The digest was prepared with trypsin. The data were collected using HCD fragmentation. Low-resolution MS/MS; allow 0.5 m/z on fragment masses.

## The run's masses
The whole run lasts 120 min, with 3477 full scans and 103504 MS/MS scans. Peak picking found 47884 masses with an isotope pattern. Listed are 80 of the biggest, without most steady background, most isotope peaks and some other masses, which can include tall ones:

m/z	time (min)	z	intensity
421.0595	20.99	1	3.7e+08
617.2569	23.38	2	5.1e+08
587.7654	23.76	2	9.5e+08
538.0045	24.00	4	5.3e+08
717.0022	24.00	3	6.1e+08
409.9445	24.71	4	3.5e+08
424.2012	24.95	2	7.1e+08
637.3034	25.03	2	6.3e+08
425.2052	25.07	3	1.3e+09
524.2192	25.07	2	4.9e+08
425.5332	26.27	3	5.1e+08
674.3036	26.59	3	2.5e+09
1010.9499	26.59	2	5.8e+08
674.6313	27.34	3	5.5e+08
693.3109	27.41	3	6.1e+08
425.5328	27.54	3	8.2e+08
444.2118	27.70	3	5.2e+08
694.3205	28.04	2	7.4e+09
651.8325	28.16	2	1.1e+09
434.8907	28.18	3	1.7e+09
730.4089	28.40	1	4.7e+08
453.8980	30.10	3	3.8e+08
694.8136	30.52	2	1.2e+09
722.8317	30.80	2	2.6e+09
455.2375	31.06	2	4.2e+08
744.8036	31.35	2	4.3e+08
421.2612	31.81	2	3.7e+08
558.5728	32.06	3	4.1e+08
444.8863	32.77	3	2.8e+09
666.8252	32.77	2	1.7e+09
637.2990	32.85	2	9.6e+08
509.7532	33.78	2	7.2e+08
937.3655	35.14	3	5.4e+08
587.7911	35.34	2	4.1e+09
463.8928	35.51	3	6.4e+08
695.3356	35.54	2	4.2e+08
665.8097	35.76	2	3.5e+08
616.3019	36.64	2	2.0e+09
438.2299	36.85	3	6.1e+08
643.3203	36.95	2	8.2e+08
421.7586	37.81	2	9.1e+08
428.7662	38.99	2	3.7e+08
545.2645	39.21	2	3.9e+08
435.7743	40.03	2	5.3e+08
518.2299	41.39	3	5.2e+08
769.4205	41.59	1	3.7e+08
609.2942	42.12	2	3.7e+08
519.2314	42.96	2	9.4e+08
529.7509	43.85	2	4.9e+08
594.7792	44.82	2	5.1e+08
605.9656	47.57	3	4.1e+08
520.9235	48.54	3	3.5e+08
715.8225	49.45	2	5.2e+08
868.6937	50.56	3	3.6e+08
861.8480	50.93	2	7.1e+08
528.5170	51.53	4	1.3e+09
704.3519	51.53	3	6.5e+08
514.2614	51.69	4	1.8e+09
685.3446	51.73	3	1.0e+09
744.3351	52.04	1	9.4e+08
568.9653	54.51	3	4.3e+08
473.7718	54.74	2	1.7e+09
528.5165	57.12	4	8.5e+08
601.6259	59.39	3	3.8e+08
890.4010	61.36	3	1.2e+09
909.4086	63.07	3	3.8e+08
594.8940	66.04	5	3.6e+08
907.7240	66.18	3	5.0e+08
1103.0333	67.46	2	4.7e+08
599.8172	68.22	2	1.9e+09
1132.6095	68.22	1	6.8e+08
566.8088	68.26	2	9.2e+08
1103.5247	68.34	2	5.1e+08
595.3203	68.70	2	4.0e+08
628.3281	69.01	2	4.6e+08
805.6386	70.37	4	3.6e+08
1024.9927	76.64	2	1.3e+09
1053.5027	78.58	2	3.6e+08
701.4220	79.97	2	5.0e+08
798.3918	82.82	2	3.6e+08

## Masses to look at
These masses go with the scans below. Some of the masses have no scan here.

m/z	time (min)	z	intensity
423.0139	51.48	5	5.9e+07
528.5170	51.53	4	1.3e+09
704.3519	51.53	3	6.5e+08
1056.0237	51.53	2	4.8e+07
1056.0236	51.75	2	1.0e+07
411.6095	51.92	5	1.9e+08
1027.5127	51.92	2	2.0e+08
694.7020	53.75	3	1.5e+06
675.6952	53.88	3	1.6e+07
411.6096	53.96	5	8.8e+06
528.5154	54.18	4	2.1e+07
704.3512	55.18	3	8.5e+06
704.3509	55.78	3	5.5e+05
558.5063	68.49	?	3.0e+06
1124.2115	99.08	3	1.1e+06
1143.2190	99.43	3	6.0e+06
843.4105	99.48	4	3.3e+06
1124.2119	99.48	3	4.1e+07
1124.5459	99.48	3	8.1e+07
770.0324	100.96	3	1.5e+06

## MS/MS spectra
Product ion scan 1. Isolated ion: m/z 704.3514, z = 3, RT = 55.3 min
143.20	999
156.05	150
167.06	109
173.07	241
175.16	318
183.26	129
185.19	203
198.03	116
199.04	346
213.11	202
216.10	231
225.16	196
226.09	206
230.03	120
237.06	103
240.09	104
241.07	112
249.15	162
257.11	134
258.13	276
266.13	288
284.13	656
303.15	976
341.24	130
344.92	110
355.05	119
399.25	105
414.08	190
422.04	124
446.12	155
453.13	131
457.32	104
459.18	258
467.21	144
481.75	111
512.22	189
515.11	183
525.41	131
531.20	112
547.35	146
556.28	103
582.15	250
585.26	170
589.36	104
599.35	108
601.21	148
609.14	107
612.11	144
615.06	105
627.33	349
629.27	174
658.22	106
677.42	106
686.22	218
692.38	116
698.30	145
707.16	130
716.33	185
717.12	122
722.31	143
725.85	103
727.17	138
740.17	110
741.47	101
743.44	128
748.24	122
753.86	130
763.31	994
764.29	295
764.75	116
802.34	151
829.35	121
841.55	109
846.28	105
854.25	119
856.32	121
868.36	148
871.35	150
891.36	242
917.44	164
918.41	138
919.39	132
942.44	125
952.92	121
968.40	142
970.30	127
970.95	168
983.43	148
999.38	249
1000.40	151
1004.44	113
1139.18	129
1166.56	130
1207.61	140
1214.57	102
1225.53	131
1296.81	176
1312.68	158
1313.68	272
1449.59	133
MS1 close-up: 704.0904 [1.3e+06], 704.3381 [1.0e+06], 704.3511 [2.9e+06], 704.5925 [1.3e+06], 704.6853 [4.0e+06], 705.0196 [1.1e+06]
Fragment assignments: no ion series assigned
Proposed peptides: unidentified

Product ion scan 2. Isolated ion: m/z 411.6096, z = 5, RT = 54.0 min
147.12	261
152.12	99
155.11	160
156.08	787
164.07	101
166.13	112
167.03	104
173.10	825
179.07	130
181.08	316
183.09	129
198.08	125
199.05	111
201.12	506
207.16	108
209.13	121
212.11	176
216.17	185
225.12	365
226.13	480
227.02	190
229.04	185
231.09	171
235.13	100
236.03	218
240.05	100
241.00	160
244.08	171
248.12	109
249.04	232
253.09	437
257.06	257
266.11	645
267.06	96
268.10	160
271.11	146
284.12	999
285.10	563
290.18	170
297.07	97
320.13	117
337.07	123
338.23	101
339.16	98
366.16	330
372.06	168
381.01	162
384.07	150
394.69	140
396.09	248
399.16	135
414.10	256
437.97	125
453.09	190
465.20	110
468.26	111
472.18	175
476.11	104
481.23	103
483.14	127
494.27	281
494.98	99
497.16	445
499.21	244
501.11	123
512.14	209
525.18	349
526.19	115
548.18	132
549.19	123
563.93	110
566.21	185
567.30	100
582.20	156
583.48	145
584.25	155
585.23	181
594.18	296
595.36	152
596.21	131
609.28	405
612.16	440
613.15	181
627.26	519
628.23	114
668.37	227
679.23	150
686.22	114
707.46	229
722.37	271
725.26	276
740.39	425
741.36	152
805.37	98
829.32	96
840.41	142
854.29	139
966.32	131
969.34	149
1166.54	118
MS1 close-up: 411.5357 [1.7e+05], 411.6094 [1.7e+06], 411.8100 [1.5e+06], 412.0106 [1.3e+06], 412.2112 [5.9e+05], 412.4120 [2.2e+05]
Fragment assignments: 147.12: y1; 284.12: y2; 399.16: y3; 627.26: y5; 740.39: y6; 201.12: b2; 829.32: b7; 266.11: y2-H2O; 494.27: y4-H2O; 609.28: y5-H2O; 722.37: y6-H2O; 183.09: b2-H2O; 173.10: a2; 628.23: y5 M+1; 741.36: y6 M+1
Proposed peptides:
  LSQEFHSLEDKLDLDHK, very strong, 99%

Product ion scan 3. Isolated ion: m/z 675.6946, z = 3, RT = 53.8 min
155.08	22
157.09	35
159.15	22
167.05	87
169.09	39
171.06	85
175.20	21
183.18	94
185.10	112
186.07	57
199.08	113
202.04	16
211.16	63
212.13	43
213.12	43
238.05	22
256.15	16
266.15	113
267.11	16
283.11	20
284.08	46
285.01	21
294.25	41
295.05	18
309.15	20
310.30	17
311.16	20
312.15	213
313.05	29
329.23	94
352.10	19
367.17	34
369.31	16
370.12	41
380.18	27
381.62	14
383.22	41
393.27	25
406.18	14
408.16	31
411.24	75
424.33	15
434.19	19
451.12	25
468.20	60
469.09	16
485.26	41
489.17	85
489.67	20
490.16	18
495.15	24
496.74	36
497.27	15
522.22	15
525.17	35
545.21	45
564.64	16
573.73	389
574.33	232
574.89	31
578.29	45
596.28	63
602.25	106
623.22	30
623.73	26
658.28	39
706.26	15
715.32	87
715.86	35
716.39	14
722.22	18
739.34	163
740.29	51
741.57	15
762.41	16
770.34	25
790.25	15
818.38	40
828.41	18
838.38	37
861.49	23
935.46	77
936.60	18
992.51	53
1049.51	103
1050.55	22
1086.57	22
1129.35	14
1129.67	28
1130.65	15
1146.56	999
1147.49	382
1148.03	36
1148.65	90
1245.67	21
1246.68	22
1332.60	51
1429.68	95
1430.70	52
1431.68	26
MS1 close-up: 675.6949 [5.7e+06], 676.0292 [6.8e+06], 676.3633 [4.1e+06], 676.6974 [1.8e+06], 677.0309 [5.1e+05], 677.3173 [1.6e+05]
Fragment assignments: 175.20: y1; 329.23: y3; 489.17: y4; 602.25: y5; 739.34: y6; 370.12: y6²⁺; 838.38: y7; 935.46: y8; 992.51: y9; 496.74: y9²⁺; 1049.51: y10; 525.17: y10²⁺; 1146.56: y11; 573.73: y11²⁺; 1245.67: y12; 623.22: y12²⁺; 1332.60: y13; 1429.68: y14; 715.32: y14²⁺; 199.08: b2; 312.15: b3; 411.24: b4; 596.28: b6; 157.09: y1-H2O; 294.25: b3-H2O; 393.27: b4-H2O; 578.29: b6-H2O; 861.49: b9-H2O; 171.06: a2; 284.08: a3; 740.29: y6 M+1; 936.60: y8 M+1; 1050.55: y10 M+1; 1147.49: y11 M+1; 1430.70: y14 M+1
Proposed peptides:
  TPIVGQPSVPGGPVHLC[Carbamidomethyl]PGR, very strong, 99%

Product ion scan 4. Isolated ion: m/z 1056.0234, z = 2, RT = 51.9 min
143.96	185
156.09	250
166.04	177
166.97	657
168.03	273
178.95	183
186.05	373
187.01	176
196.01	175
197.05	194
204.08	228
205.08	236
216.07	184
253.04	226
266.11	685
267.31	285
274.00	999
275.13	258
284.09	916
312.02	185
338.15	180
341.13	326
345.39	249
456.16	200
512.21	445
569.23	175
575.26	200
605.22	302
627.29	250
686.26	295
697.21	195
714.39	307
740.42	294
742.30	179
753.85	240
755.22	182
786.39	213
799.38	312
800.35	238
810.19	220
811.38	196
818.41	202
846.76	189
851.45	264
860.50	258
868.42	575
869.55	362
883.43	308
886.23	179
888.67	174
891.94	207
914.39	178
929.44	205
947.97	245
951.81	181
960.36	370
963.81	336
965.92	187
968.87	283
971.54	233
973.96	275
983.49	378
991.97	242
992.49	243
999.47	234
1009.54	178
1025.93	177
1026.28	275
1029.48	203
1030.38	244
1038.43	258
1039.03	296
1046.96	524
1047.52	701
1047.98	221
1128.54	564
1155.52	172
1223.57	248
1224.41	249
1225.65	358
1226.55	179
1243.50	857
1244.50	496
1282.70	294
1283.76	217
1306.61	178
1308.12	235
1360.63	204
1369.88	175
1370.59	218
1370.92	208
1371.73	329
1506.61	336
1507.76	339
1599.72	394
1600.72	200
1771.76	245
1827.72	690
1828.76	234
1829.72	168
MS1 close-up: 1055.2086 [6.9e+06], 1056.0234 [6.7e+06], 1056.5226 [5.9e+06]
Fragment assignments: 284.09: y2; 512.21: y4; 627.29: y5; 740.42: y6; 868.42: y7; 983.49: y8; 1282.70: y10; 1506.61: y12; 753.85: y12²⁺; 891.94: y14²⁺; 999.47: y16²⁺; 605.22: b5; 742.30: b6; 1128.54: b9; 1243.50: b10; 1371.73: b11; 686.26: b11²⁺; 1599.72: b13; 1827.72: b15; 266.11: y2-H2O; 851.45: y7-NH3; 312.02: b3-NH3; 914.39: a8 or b15²⁺; 1046.96: p-H2O²⁺; 869.55: y7 M+1; 1244.50: b10 M+1; 1283.76: y10 M+1; 1507.76: y12 M+1; 1600.72: b13 M+1; 1828.76: b15 M+1
Proposed peptides:
  LSQEFHSLE[Carbamidomethyl]DKLDLDHK, weak, 40%
  LSQEFH[Carbamidomethyl]SLEDKLDLDHK, very weak, 30%
Localization is not certain.

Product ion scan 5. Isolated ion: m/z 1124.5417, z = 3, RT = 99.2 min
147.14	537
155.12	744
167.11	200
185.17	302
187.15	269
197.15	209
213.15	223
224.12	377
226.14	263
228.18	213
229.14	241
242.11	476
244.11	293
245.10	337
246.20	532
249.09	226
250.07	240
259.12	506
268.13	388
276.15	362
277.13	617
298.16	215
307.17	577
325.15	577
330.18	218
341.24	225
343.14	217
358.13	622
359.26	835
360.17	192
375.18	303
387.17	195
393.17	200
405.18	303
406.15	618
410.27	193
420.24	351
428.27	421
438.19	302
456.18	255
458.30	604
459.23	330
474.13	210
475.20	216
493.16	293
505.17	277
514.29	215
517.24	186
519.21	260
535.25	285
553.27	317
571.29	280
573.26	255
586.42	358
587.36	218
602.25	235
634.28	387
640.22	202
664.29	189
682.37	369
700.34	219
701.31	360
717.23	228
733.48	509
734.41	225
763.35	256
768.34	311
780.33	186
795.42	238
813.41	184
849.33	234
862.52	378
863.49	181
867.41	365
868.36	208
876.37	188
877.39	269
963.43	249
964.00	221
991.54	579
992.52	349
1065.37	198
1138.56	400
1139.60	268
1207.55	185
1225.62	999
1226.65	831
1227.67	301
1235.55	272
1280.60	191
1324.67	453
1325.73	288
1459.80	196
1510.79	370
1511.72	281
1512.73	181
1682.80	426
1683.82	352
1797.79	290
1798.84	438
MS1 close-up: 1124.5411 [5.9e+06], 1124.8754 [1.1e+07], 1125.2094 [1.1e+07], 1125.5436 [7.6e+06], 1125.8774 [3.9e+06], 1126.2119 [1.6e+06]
Fragment assignments: 147.14: y1; 246.20: y2; 359.26: y3; 458.30: y4; 586.42: y5; 733.48: y6; 862.52: y7; 991.54: y8; 1138.56: y9; 1225.62: y10; 1324.67: y11; 1510.79: y13; 1682.80: y15; 1797.79: y16; 963.43: y17²⁺; 1280.60: y22²⁺; 155.12: b2; 242.11: b3; 343.14: b4; 456.18: b5; 571.29: b6; 700.34: b7; 813.41: b8; 228.18: y2-H2O; 229.14: y2-NH3; 341.24: y3-H2O; 1207.55: y10-H2O; 224.12: b3-H2O; 325.15: b4-H2O; 438.19: b5-H2O; 553.27: b6-H2O; 795.42: b8-H2O; 360.17: y3 M+1; 734.41: y6 M+1; 863.49: y7 M+1; 992.52: y8 M+1; 1139.60: y9 M+1; 1226.65: y10 M+1; 1325.73: y11 M+1; 1511.72: y13 M+1; 1683.82: y15 M+1
Proposed peptides:
  GPSTLDELFEELDKN[Deamidated]GDGEVSFEEFQVLVK, strong, 85%

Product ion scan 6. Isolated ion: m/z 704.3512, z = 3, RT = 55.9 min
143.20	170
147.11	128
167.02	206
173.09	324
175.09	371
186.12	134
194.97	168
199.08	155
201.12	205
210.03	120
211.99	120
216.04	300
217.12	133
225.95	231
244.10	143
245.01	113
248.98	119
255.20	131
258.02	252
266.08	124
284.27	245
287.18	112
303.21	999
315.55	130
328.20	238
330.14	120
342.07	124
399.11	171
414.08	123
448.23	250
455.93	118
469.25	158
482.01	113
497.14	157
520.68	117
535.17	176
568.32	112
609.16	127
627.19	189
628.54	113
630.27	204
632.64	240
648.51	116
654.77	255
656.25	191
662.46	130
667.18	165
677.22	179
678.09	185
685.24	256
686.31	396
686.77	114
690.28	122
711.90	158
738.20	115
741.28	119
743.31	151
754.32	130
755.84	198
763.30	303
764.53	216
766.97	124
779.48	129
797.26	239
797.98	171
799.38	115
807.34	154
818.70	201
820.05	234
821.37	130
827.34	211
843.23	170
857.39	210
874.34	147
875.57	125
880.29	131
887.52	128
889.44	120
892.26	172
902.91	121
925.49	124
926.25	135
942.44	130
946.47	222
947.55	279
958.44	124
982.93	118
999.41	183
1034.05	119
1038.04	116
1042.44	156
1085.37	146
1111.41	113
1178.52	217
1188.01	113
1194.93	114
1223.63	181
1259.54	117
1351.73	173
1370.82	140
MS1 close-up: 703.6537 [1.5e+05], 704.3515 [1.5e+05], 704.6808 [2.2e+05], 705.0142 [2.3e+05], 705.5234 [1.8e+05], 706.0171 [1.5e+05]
Fragment assignments: 147.11: y1; 284.27: y2; 797.26: y6; 925.49: y7; 520.68: y8²⁺; 827.34: y13²⁺; 892.26: y14²⁺; 999.41: y16²⁺; 201.12: b2; 303.21: b5²⁺; 942.44: b8; 982.93: b16²⁺; 173.09: a2; 763.30: b13-H2O²⁺ or b13-NH3²⁺
Proposed peptides:
  LSQEFHSLEDKLDLD[Carbamidomethyl]HK, very weak, 25%
  LSQEFHSLEDKLD[Carbamidomethyl]LDHK, very weak, 20%
  LSQEFHSLEDK[Carbamidomethyl]LDLDHK, very weak, 15%
Localization is not certain.

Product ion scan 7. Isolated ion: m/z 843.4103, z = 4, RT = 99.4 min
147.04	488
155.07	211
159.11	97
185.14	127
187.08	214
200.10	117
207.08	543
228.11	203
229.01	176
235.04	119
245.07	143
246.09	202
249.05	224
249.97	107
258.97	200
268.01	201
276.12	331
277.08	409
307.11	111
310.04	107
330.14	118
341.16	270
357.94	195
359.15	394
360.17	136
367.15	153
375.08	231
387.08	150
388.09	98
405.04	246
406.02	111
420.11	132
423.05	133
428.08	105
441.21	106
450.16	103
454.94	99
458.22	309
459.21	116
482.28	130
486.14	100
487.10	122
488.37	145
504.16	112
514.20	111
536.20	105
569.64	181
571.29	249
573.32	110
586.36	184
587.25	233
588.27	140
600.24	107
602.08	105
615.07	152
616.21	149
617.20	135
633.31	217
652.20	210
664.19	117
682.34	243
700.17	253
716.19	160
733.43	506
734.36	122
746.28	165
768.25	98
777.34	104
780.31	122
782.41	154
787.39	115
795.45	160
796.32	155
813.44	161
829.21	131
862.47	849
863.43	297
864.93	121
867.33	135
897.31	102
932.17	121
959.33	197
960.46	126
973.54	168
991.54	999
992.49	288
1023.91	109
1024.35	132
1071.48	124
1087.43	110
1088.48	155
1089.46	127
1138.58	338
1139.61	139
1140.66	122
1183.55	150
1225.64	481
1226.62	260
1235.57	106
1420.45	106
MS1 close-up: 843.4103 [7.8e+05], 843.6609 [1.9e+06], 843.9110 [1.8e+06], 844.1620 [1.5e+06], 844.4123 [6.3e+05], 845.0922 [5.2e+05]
Compared with scan 5, the neutral mass is about 0.99 Da lighter. Recurring here: that scan's y3, y4, y5, y6, y7, y8, y9 and y10.
Fragment assignments: 147.04: y1; 246.09: y2; 359.15: y3; 458.22: y4; 586.36: y5; 733.43: y6; 862.47: y7; 991.54: y8; 1138.58: y9; 1225.64: y10; 155.07: b2; 571.29: b6; 959.33: b18²⁺; 1023.91: b19²⁺; 228.11: y2-H2O; 973.54: y8-H2O; 1071.48: b10-H2O; 813.44: b8 or y14²⁺; 360.17: y3 M+1; 459.21: y4 M+1; 734.36: y6 M+1; 863.43: y7 M+1; 992.49: y8 M+1; 1139.61: y9 M+1; 1226.62: y10 M+1
Proposed peptides:
  GPSTLDELFEELDKNGDGEVSFEEFQVLVK, very strong, 99%

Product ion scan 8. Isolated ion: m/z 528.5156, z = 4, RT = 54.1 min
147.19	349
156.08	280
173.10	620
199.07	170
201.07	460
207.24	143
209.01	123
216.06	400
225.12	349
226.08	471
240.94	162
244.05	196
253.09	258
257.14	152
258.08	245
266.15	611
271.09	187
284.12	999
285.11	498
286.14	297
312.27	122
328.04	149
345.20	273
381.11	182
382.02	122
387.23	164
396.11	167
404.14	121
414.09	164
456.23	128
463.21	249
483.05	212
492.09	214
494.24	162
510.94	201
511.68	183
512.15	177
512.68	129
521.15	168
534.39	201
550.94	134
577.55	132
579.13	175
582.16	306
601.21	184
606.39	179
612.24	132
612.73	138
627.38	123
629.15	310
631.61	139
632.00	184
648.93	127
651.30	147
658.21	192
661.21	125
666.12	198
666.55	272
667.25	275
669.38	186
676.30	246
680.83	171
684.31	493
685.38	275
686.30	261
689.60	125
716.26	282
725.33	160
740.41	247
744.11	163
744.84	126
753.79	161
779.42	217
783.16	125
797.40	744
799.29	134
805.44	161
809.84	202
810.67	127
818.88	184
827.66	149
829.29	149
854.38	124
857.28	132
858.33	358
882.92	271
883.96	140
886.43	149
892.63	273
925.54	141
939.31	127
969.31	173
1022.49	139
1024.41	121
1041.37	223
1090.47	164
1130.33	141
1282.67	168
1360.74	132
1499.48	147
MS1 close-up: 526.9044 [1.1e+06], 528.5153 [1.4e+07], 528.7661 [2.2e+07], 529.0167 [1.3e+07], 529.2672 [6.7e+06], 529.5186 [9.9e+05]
Fragment assignments: 147.19: y1; 284.12: y2; 456.23: y3; 684.31: y5; 797.40: y6; 925.54: y7; 1282.67: y10; 753.79: y12²⁺; 827.66: y13²⁺; 201.07: b2; 829.29: b7; 266.15: y2-H2O; 667.25: y5-NH3; 779.42: y6-H2O; 725.33: b6-NH3; 648.93: b11-H2O²⁺; 173.10: a2
Proposed peptides:
  LSQEFHSLEDKLDLD[Carbamidomethyl]HK, very weak, 35%
  LSQEFHSLEDKLD[Carbamidomethyl]LDHK, very weak, 30%
Localization is not certain.

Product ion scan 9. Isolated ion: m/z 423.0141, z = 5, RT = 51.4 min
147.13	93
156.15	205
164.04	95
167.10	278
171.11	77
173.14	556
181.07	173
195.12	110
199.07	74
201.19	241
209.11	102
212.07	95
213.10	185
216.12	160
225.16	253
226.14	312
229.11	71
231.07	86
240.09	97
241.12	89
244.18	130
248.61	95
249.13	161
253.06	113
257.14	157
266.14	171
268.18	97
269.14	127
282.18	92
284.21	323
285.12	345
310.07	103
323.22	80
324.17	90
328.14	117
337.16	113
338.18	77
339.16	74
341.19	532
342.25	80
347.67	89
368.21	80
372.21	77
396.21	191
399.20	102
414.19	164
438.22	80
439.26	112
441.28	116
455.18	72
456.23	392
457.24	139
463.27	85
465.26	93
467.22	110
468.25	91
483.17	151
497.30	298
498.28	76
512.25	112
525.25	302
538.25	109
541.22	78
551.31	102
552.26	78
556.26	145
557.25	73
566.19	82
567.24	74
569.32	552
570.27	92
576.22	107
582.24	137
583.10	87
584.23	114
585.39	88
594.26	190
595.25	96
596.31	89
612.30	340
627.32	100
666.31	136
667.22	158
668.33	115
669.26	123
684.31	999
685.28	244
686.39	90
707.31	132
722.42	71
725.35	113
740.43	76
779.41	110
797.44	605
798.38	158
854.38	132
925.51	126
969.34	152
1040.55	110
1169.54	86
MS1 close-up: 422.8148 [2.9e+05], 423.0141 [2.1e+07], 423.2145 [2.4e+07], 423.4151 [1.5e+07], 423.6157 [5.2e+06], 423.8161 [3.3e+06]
Relative to scan 2, this peptide measures about 57.02 Da heavier. Shared peaks include scan 2's b2 and y1. Moved by the same mass: scan 2's y2 to 341.19, y3 to 456.23, y5 to 684.31, y6 to 797.44.
Fragment assignments: 147.13: y1; 341.19: y2; 171.11: y2²⁺; 456.23: y3; 569.32: y4; 285.12: y4²⁺; 684.31: y5; 797.44: y6; 925.51: y7; 1040.55: y8; 1169.54: y9; 201.19: b2; 323.22: y2-H2O; 324.17: y2-NH3; 438.22: y3-H2O; 551.31: y4-H2O; 666.31: y5-H2O; 779.41: y6-H2O; 725.35: b6-NH3; 173.14: a2; 457.24: y3 M+1; 570.27: y4 M+1; 798.38: y6 M+1
Proposed peptides:
  LSQEFHSLEDKLDLDH[Carbamidomethyl]K, strong, 85%

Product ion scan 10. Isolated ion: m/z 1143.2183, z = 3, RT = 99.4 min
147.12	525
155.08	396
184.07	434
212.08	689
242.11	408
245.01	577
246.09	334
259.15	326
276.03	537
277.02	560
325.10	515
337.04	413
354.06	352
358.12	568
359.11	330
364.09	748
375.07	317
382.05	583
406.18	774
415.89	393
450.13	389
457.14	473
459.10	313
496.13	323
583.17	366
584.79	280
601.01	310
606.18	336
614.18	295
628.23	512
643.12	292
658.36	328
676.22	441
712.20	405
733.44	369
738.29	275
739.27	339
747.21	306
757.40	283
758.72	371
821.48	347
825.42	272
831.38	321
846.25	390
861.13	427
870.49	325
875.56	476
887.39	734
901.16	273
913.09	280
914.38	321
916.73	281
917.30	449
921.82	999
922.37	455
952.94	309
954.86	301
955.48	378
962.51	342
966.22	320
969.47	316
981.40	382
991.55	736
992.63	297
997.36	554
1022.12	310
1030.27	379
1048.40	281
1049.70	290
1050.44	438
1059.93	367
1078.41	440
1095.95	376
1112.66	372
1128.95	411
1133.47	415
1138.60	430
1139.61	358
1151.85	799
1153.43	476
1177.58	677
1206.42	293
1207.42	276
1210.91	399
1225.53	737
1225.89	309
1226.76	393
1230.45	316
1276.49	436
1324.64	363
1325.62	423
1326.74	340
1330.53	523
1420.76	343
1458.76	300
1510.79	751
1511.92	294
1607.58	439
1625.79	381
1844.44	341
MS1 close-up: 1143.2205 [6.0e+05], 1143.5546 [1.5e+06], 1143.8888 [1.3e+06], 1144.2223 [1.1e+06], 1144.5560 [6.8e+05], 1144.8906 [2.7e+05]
Fragment assignments: 147.12: y1; 733.44: y6; 991.55: y8; 1138.60: y9; 1225.53: y10; 1324.64: y11; 1510.79: y13; 1625.79: y14; 1206.42: y21²⁺; 155.08: b2; 242.11: b3; 628.23: b6; 757.40: b7; 870.49: b8; 992.63: y8 M+1; 1139.61: y9 M+1; 1511.92: y13 M+1
Proposed peptides:
  GPSTLD[Carbamidomethyl]ELFEELDKNGDGEVSFEEFQVLVK, weak, 45%
  [Carbamidomethyl]-GPSTLDELFEELDKNGDGEVSFEEFQVLVK, very weak, 20%
  GPSTLDE[Carbamidomethyl]LFEELDKNGDGEVSFEEFQVLVK, very weak, 10%
Localization is not certain.

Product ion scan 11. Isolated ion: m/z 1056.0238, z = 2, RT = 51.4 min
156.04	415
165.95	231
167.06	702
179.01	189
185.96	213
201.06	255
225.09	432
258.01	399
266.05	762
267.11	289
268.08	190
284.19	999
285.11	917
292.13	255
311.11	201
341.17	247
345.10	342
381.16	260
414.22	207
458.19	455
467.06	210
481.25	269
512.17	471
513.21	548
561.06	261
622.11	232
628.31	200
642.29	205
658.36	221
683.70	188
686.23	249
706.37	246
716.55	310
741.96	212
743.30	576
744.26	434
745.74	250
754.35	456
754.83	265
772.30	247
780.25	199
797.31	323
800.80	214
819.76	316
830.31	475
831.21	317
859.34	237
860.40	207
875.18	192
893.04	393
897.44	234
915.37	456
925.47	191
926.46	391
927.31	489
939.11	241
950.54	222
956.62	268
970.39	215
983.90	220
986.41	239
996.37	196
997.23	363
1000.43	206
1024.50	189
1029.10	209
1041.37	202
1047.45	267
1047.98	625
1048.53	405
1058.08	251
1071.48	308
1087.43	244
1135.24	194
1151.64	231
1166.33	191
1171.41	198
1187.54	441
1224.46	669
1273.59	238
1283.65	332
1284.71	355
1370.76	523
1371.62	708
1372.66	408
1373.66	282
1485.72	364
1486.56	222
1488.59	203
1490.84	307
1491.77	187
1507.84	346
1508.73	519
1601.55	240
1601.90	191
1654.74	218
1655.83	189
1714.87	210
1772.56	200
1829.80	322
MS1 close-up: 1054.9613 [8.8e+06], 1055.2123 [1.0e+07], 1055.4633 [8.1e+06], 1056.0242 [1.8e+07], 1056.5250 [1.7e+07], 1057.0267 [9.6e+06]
The same neutral mass as scan 9, at another charge and at about the same time. A modification may sit on another residue here, which would move the fragments between the two sites. The peaks in common include scan 9's b2, y6 and y7.
Fragment assignments: 284.19: y2; 512.17: y4; 797.31: y6; 925.47: y7; 754.35: y12²⁺; 201.06: b2; 458.19: b4; 1071.48: b9; 266.05: y2-H2O; 381.16: y3-H2O; 1151.64: y9-H2O; 311.11: b3-H2O
Proposed peptides:
  LSQEFHSLEDKLD[Carbamidomethyl]LDHK, weak, 50%
  LSQEFHSLEDK[Carbamidomethyl]LDLDHK, very weak, 10%
Localization is not certain.

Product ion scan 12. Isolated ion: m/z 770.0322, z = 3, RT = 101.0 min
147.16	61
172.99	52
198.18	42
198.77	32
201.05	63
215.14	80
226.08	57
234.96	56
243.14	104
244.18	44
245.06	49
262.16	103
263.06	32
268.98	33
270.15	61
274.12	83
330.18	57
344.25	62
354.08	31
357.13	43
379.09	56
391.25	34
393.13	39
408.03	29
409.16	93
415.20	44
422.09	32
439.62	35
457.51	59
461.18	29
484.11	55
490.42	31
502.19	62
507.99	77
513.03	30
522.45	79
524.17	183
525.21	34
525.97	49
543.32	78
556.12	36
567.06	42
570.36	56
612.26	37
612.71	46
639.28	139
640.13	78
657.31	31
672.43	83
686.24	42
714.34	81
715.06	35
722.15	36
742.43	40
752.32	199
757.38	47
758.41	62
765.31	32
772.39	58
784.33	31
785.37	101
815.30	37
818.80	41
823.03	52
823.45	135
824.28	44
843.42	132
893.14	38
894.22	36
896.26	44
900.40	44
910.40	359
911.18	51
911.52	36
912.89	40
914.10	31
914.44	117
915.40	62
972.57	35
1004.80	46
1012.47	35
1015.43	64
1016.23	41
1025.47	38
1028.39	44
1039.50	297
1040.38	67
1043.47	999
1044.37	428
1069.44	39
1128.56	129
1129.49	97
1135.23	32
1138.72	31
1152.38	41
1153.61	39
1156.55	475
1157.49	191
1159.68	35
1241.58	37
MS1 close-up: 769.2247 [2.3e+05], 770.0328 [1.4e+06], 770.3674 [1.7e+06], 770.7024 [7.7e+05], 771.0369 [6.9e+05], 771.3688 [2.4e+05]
Fragment assignments: 147.16: y1; 262.16: y2; 409.16: y3; 524.17: y4; 639.28: y5; 752.32: y6; 823.45: y7; 910.40: y8; 1039.50: y9; 201.05: b2; 543.32: b5; 672.43: b6; 785.37: b7; 914.44: b8; 1043.47: b9; 1156.55: b10; 391.25: y3-H2O; 1025.47: b9-H2O; 1128.56: a10; 824.28: y7 M+1; 915.40: b8 M+1; 1040.38: y9 M+1; 1044.37: b9 M+1; 1157.49: b10 M+1
Proposed peptides:
  AEADRELEELLESALDDFDK, very strong, 99%

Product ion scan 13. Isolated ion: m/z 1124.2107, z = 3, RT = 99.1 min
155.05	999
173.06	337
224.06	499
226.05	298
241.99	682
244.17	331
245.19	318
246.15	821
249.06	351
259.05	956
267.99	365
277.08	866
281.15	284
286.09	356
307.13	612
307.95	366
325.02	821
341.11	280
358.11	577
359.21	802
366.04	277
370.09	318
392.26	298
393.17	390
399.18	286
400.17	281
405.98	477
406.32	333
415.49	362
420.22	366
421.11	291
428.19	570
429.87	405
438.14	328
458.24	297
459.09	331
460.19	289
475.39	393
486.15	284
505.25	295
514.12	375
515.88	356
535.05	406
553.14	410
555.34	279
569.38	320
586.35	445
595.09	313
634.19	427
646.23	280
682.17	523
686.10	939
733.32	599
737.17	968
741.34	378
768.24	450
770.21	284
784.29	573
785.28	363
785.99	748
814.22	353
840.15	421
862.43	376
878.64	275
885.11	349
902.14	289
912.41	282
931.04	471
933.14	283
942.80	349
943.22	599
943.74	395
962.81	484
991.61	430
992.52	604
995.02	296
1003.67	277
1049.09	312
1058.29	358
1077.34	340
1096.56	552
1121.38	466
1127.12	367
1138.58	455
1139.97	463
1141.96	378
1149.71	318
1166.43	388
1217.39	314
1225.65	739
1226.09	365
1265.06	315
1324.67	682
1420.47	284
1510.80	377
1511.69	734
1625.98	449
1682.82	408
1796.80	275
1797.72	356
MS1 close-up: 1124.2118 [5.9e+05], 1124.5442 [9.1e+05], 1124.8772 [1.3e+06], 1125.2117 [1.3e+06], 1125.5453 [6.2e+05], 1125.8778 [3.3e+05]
The same neutral mass as scan 7, in a different charge state and at about the same time. The peaks in common include that scan's y3, y4, y5, y6, y7, y8, y9 and y10.
Fragment assignments: 246.15: y2; 359.21: y3; 458.24: y4; 586.35: y5; 733.32: y6; 862.43: y7; 991.61: y8; 1138.58: y9; 1225.65: y10; 1324.67: y11; 1510.80: y13; 1682.82: y15; 1796.80: y16; 962.81: y17²⁺; 1077.34: y19²⁺; 1141.96: y20²⁺; 155.05: b2; 241.99: b3; 931.04: b17²⁺; 224.06: b3-H2O; 1797.72: y16 M+1
Proposed peptides:
  GPSTLDELFEELDKNGDGEVSFEEFQVLVK, very strong, 99%

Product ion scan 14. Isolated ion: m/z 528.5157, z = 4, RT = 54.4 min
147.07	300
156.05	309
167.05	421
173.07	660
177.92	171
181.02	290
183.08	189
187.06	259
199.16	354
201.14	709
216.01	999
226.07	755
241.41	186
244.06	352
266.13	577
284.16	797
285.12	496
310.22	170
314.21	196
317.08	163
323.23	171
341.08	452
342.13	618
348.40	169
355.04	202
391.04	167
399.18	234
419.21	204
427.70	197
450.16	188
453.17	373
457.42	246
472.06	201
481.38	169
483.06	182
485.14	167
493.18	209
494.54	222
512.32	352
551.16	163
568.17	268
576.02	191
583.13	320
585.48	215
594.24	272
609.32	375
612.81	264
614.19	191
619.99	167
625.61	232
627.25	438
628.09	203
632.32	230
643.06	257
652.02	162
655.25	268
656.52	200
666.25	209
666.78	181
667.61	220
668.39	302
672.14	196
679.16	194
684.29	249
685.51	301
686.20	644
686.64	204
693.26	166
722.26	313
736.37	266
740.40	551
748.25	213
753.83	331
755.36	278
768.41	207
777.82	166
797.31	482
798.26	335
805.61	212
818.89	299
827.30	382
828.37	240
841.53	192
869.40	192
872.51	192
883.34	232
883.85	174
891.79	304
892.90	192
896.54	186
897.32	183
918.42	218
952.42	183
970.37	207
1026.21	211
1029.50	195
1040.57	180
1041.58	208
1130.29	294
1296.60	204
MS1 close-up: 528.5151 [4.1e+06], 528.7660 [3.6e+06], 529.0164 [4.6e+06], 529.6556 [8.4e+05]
Fragment assignments: 147.07: y1; 284.16: y2; 399.18: y3; 512.32: y4; 627.25: y5; 314.21: y5²⁺; 740.40: y6; 1040.57: y8; 585.48: y9²⁺; 685.51: y11²⁺; 753.83: y12²⁺; 827.30: y13²⁺; 891.79: y14²⁺; 201.14: b2; 472.06: b8²⁺; 686.20: b11²⁺; 266.13: y2-H2O; 183.08: b2-H2O; 173.07: a2; 628.09: y5 M+1
Proposed peptides:
  LSQEFHSLED[Carbamidomethyl]KLDLDHK, very weak, 25%
  LSQEFHSLEDK[Carbamidomethyl]LDLDHK, very weak, 25%
  LSQEFHSLE[Carbamidomethyl]DKLDLDHK, very weak, 10%
  LSQEFH[Carbamidomethyl]SLEDKLDLDHK, very weak, 5%
Localization is not certain.

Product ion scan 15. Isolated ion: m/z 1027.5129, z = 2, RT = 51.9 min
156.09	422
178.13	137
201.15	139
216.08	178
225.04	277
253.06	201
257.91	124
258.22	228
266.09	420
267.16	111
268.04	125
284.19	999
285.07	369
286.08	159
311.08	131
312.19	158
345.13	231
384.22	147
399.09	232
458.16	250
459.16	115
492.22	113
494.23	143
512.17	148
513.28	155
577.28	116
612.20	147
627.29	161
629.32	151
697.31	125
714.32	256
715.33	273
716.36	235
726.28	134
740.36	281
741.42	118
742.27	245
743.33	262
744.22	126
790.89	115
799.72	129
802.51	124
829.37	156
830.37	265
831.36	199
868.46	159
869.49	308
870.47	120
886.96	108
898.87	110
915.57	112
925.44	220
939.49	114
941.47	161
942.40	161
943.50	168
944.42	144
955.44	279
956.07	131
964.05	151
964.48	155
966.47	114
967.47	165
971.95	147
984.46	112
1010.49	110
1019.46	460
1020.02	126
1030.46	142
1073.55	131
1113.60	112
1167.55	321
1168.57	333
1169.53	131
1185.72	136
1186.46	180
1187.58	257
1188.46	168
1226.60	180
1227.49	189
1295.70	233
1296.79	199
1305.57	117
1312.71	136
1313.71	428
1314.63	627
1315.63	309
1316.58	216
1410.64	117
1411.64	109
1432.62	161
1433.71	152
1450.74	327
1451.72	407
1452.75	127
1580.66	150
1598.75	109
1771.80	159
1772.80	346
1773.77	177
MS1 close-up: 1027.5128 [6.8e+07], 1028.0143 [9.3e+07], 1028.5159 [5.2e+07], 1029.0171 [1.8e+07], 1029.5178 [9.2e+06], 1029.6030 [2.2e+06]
Same neutral mass as scan 2, at another charge, but 2 min earlier. Recurring here: scan 2's b2, b7, y2, y3, y5 and y6.
Fragment assignments: 284.19: y2; 399.09: y3; 512.17: y4; 627.29: y5; 740.36: y6; 868.46: y7; 492.22: y8²⁺; 1312.71: y11; 201.15: b2; 458.16: b4; 742.27: b6; 829.37: b7; 942.40: b8; 1186.46: b10; 1314.63: b11; 266.09: y2-H2O; 494.23: y4-H2O; 966.47: y8-NH3; 311.08: b3-H2O; 312.19: b3-NH3; 925.44: b8-NH3; 1168.57: b10-H2O; 1410.64: b12-NH3; 577.28: a5; 714.32: a6; 1019.46: p-NH3²⁺; 741.42: y6 M+1; 1315.63: b11 M+1; 1411.64: b12-NH3 M+1
Proposed peptides:
  LSQEFHSLEDKLDLDHK, very strong, 99%

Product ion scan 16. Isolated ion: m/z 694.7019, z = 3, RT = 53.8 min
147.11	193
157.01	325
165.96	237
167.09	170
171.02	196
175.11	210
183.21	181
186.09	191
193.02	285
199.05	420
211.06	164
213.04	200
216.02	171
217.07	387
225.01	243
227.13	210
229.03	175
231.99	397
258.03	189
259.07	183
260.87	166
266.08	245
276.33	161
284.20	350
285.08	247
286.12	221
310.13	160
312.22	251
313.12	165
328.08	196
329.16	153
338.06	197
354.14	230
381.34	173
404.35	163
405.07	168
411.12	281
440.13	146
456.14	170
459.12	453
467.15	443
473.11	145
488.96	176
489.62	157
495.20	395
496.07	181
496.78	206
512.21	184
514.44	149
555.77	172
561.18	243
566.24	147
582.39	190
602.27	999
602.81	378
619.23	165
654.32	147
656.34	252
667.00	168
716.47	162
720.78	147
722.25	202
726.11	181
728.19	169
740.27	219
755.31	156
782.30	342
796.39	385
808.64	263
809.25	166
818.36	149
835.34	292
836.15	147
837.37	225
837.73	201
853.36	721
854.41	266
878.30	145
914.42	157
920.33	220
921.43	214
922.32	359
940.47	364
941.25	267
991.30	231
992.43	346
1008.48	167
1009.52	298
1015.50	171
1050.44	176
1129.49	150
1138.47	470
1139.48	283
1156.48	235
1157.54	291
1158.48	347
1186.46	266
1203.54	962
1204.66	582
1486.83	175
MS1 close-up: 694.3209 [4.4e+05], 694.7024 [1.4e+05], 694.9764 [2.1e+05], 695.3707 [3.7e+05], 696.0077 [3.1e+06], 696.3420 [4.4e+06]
Compared with scan 3, this peptide measures about 57.02 Da heavier. Recurring here: that scan's b2, b3, b4, y1, y3 and y5. Moved by the same mass: that scan's y6 to 796.39, y8 to 992.43, y11 to 1203.54, y14 to 1486.83.
Fragment assignments: 175.11: y1; 231.99: y2; 329.16: y3; 602.27: y5; 796.39: y6; 992.43: y8; 1203.54: y11; 1486.83: y14; 991.30: y19²⁺; 199.05: b2; 312.22: b3; 411.12: b4; 488.96: b10²⁺; 157.01: y1-H2O; 1015.50: b11-H2O; 171.02: a2; 284.20: a3; 1204.66: y11 M+1
Proposed peptides:
  TPIVGQPSVPGGPVH[Carbamidomethyl]LC[Carbamidomethyl]PGR, moderate, 70%

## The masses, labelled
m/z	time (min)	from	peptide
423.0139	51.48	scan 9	LSQEFHSLEDKLDLDH[Carbamidomethyl]K
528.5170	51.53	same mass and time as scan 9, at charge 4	LSQEFHSLEDKLDLDH[Carbamidomethyl]K
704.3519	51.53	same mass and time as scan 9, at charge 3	LSQEFHSLEDKLDLDH[Carbamidomethyl]K
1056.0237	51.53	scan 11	LSQEFHSLEDKLD[Carbamidomethyl]LDHK (uncertain)
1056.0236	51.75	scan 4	LSQEFHSLE[Carbamidomethyl]DKLDLDHK (only a guess)
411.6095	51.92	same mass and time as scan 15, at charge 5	LSQEFHSLEDKLDLDHK
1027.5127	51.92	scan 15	LSQEFHSLEDKLDLDHK
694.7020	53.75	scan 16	TPIVGQPSVPGGPVH[Carbamidomethyl]LC[Carbamidomethyl]PGR (uncertain)
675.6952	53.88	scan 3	TPIVGQPSVPGGPVHLC[Carbamidomethyl]PGR
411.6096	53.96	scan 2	LSQEFHSLEDKLDLDHK
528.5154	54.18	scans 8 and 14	LSQEFHSLEDKLDLD[Carbamidomethyl]HK (only a guess)
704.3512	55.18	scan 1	unknown
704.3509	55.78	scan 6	LSQEFHSLEDKLDLD[Carbamidomethyl]HK (only a guess)
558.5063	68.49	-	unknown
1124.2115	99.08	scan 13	GPSTLDELFEELDKNGDGEVSFEEFQVLVK
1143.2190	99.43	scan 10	GPSTLD[Carbamidomethyl]ELFEELDKNGDGEVSFEEFQVLVK (only a guess)
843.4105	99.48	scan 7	GPSTLDELFEELDKNGDGEVSFEEFQVLVK
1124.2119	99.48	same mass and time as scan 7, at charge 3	GPSTLDELFEELDKNGDGEVSFEEFQVLVK
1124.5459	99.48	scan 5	GPSTLDELFEELDKN[Deamidated]GDGEVSFEEFQVLVK
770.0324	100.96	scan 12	AEADRELEELLESALDDFDK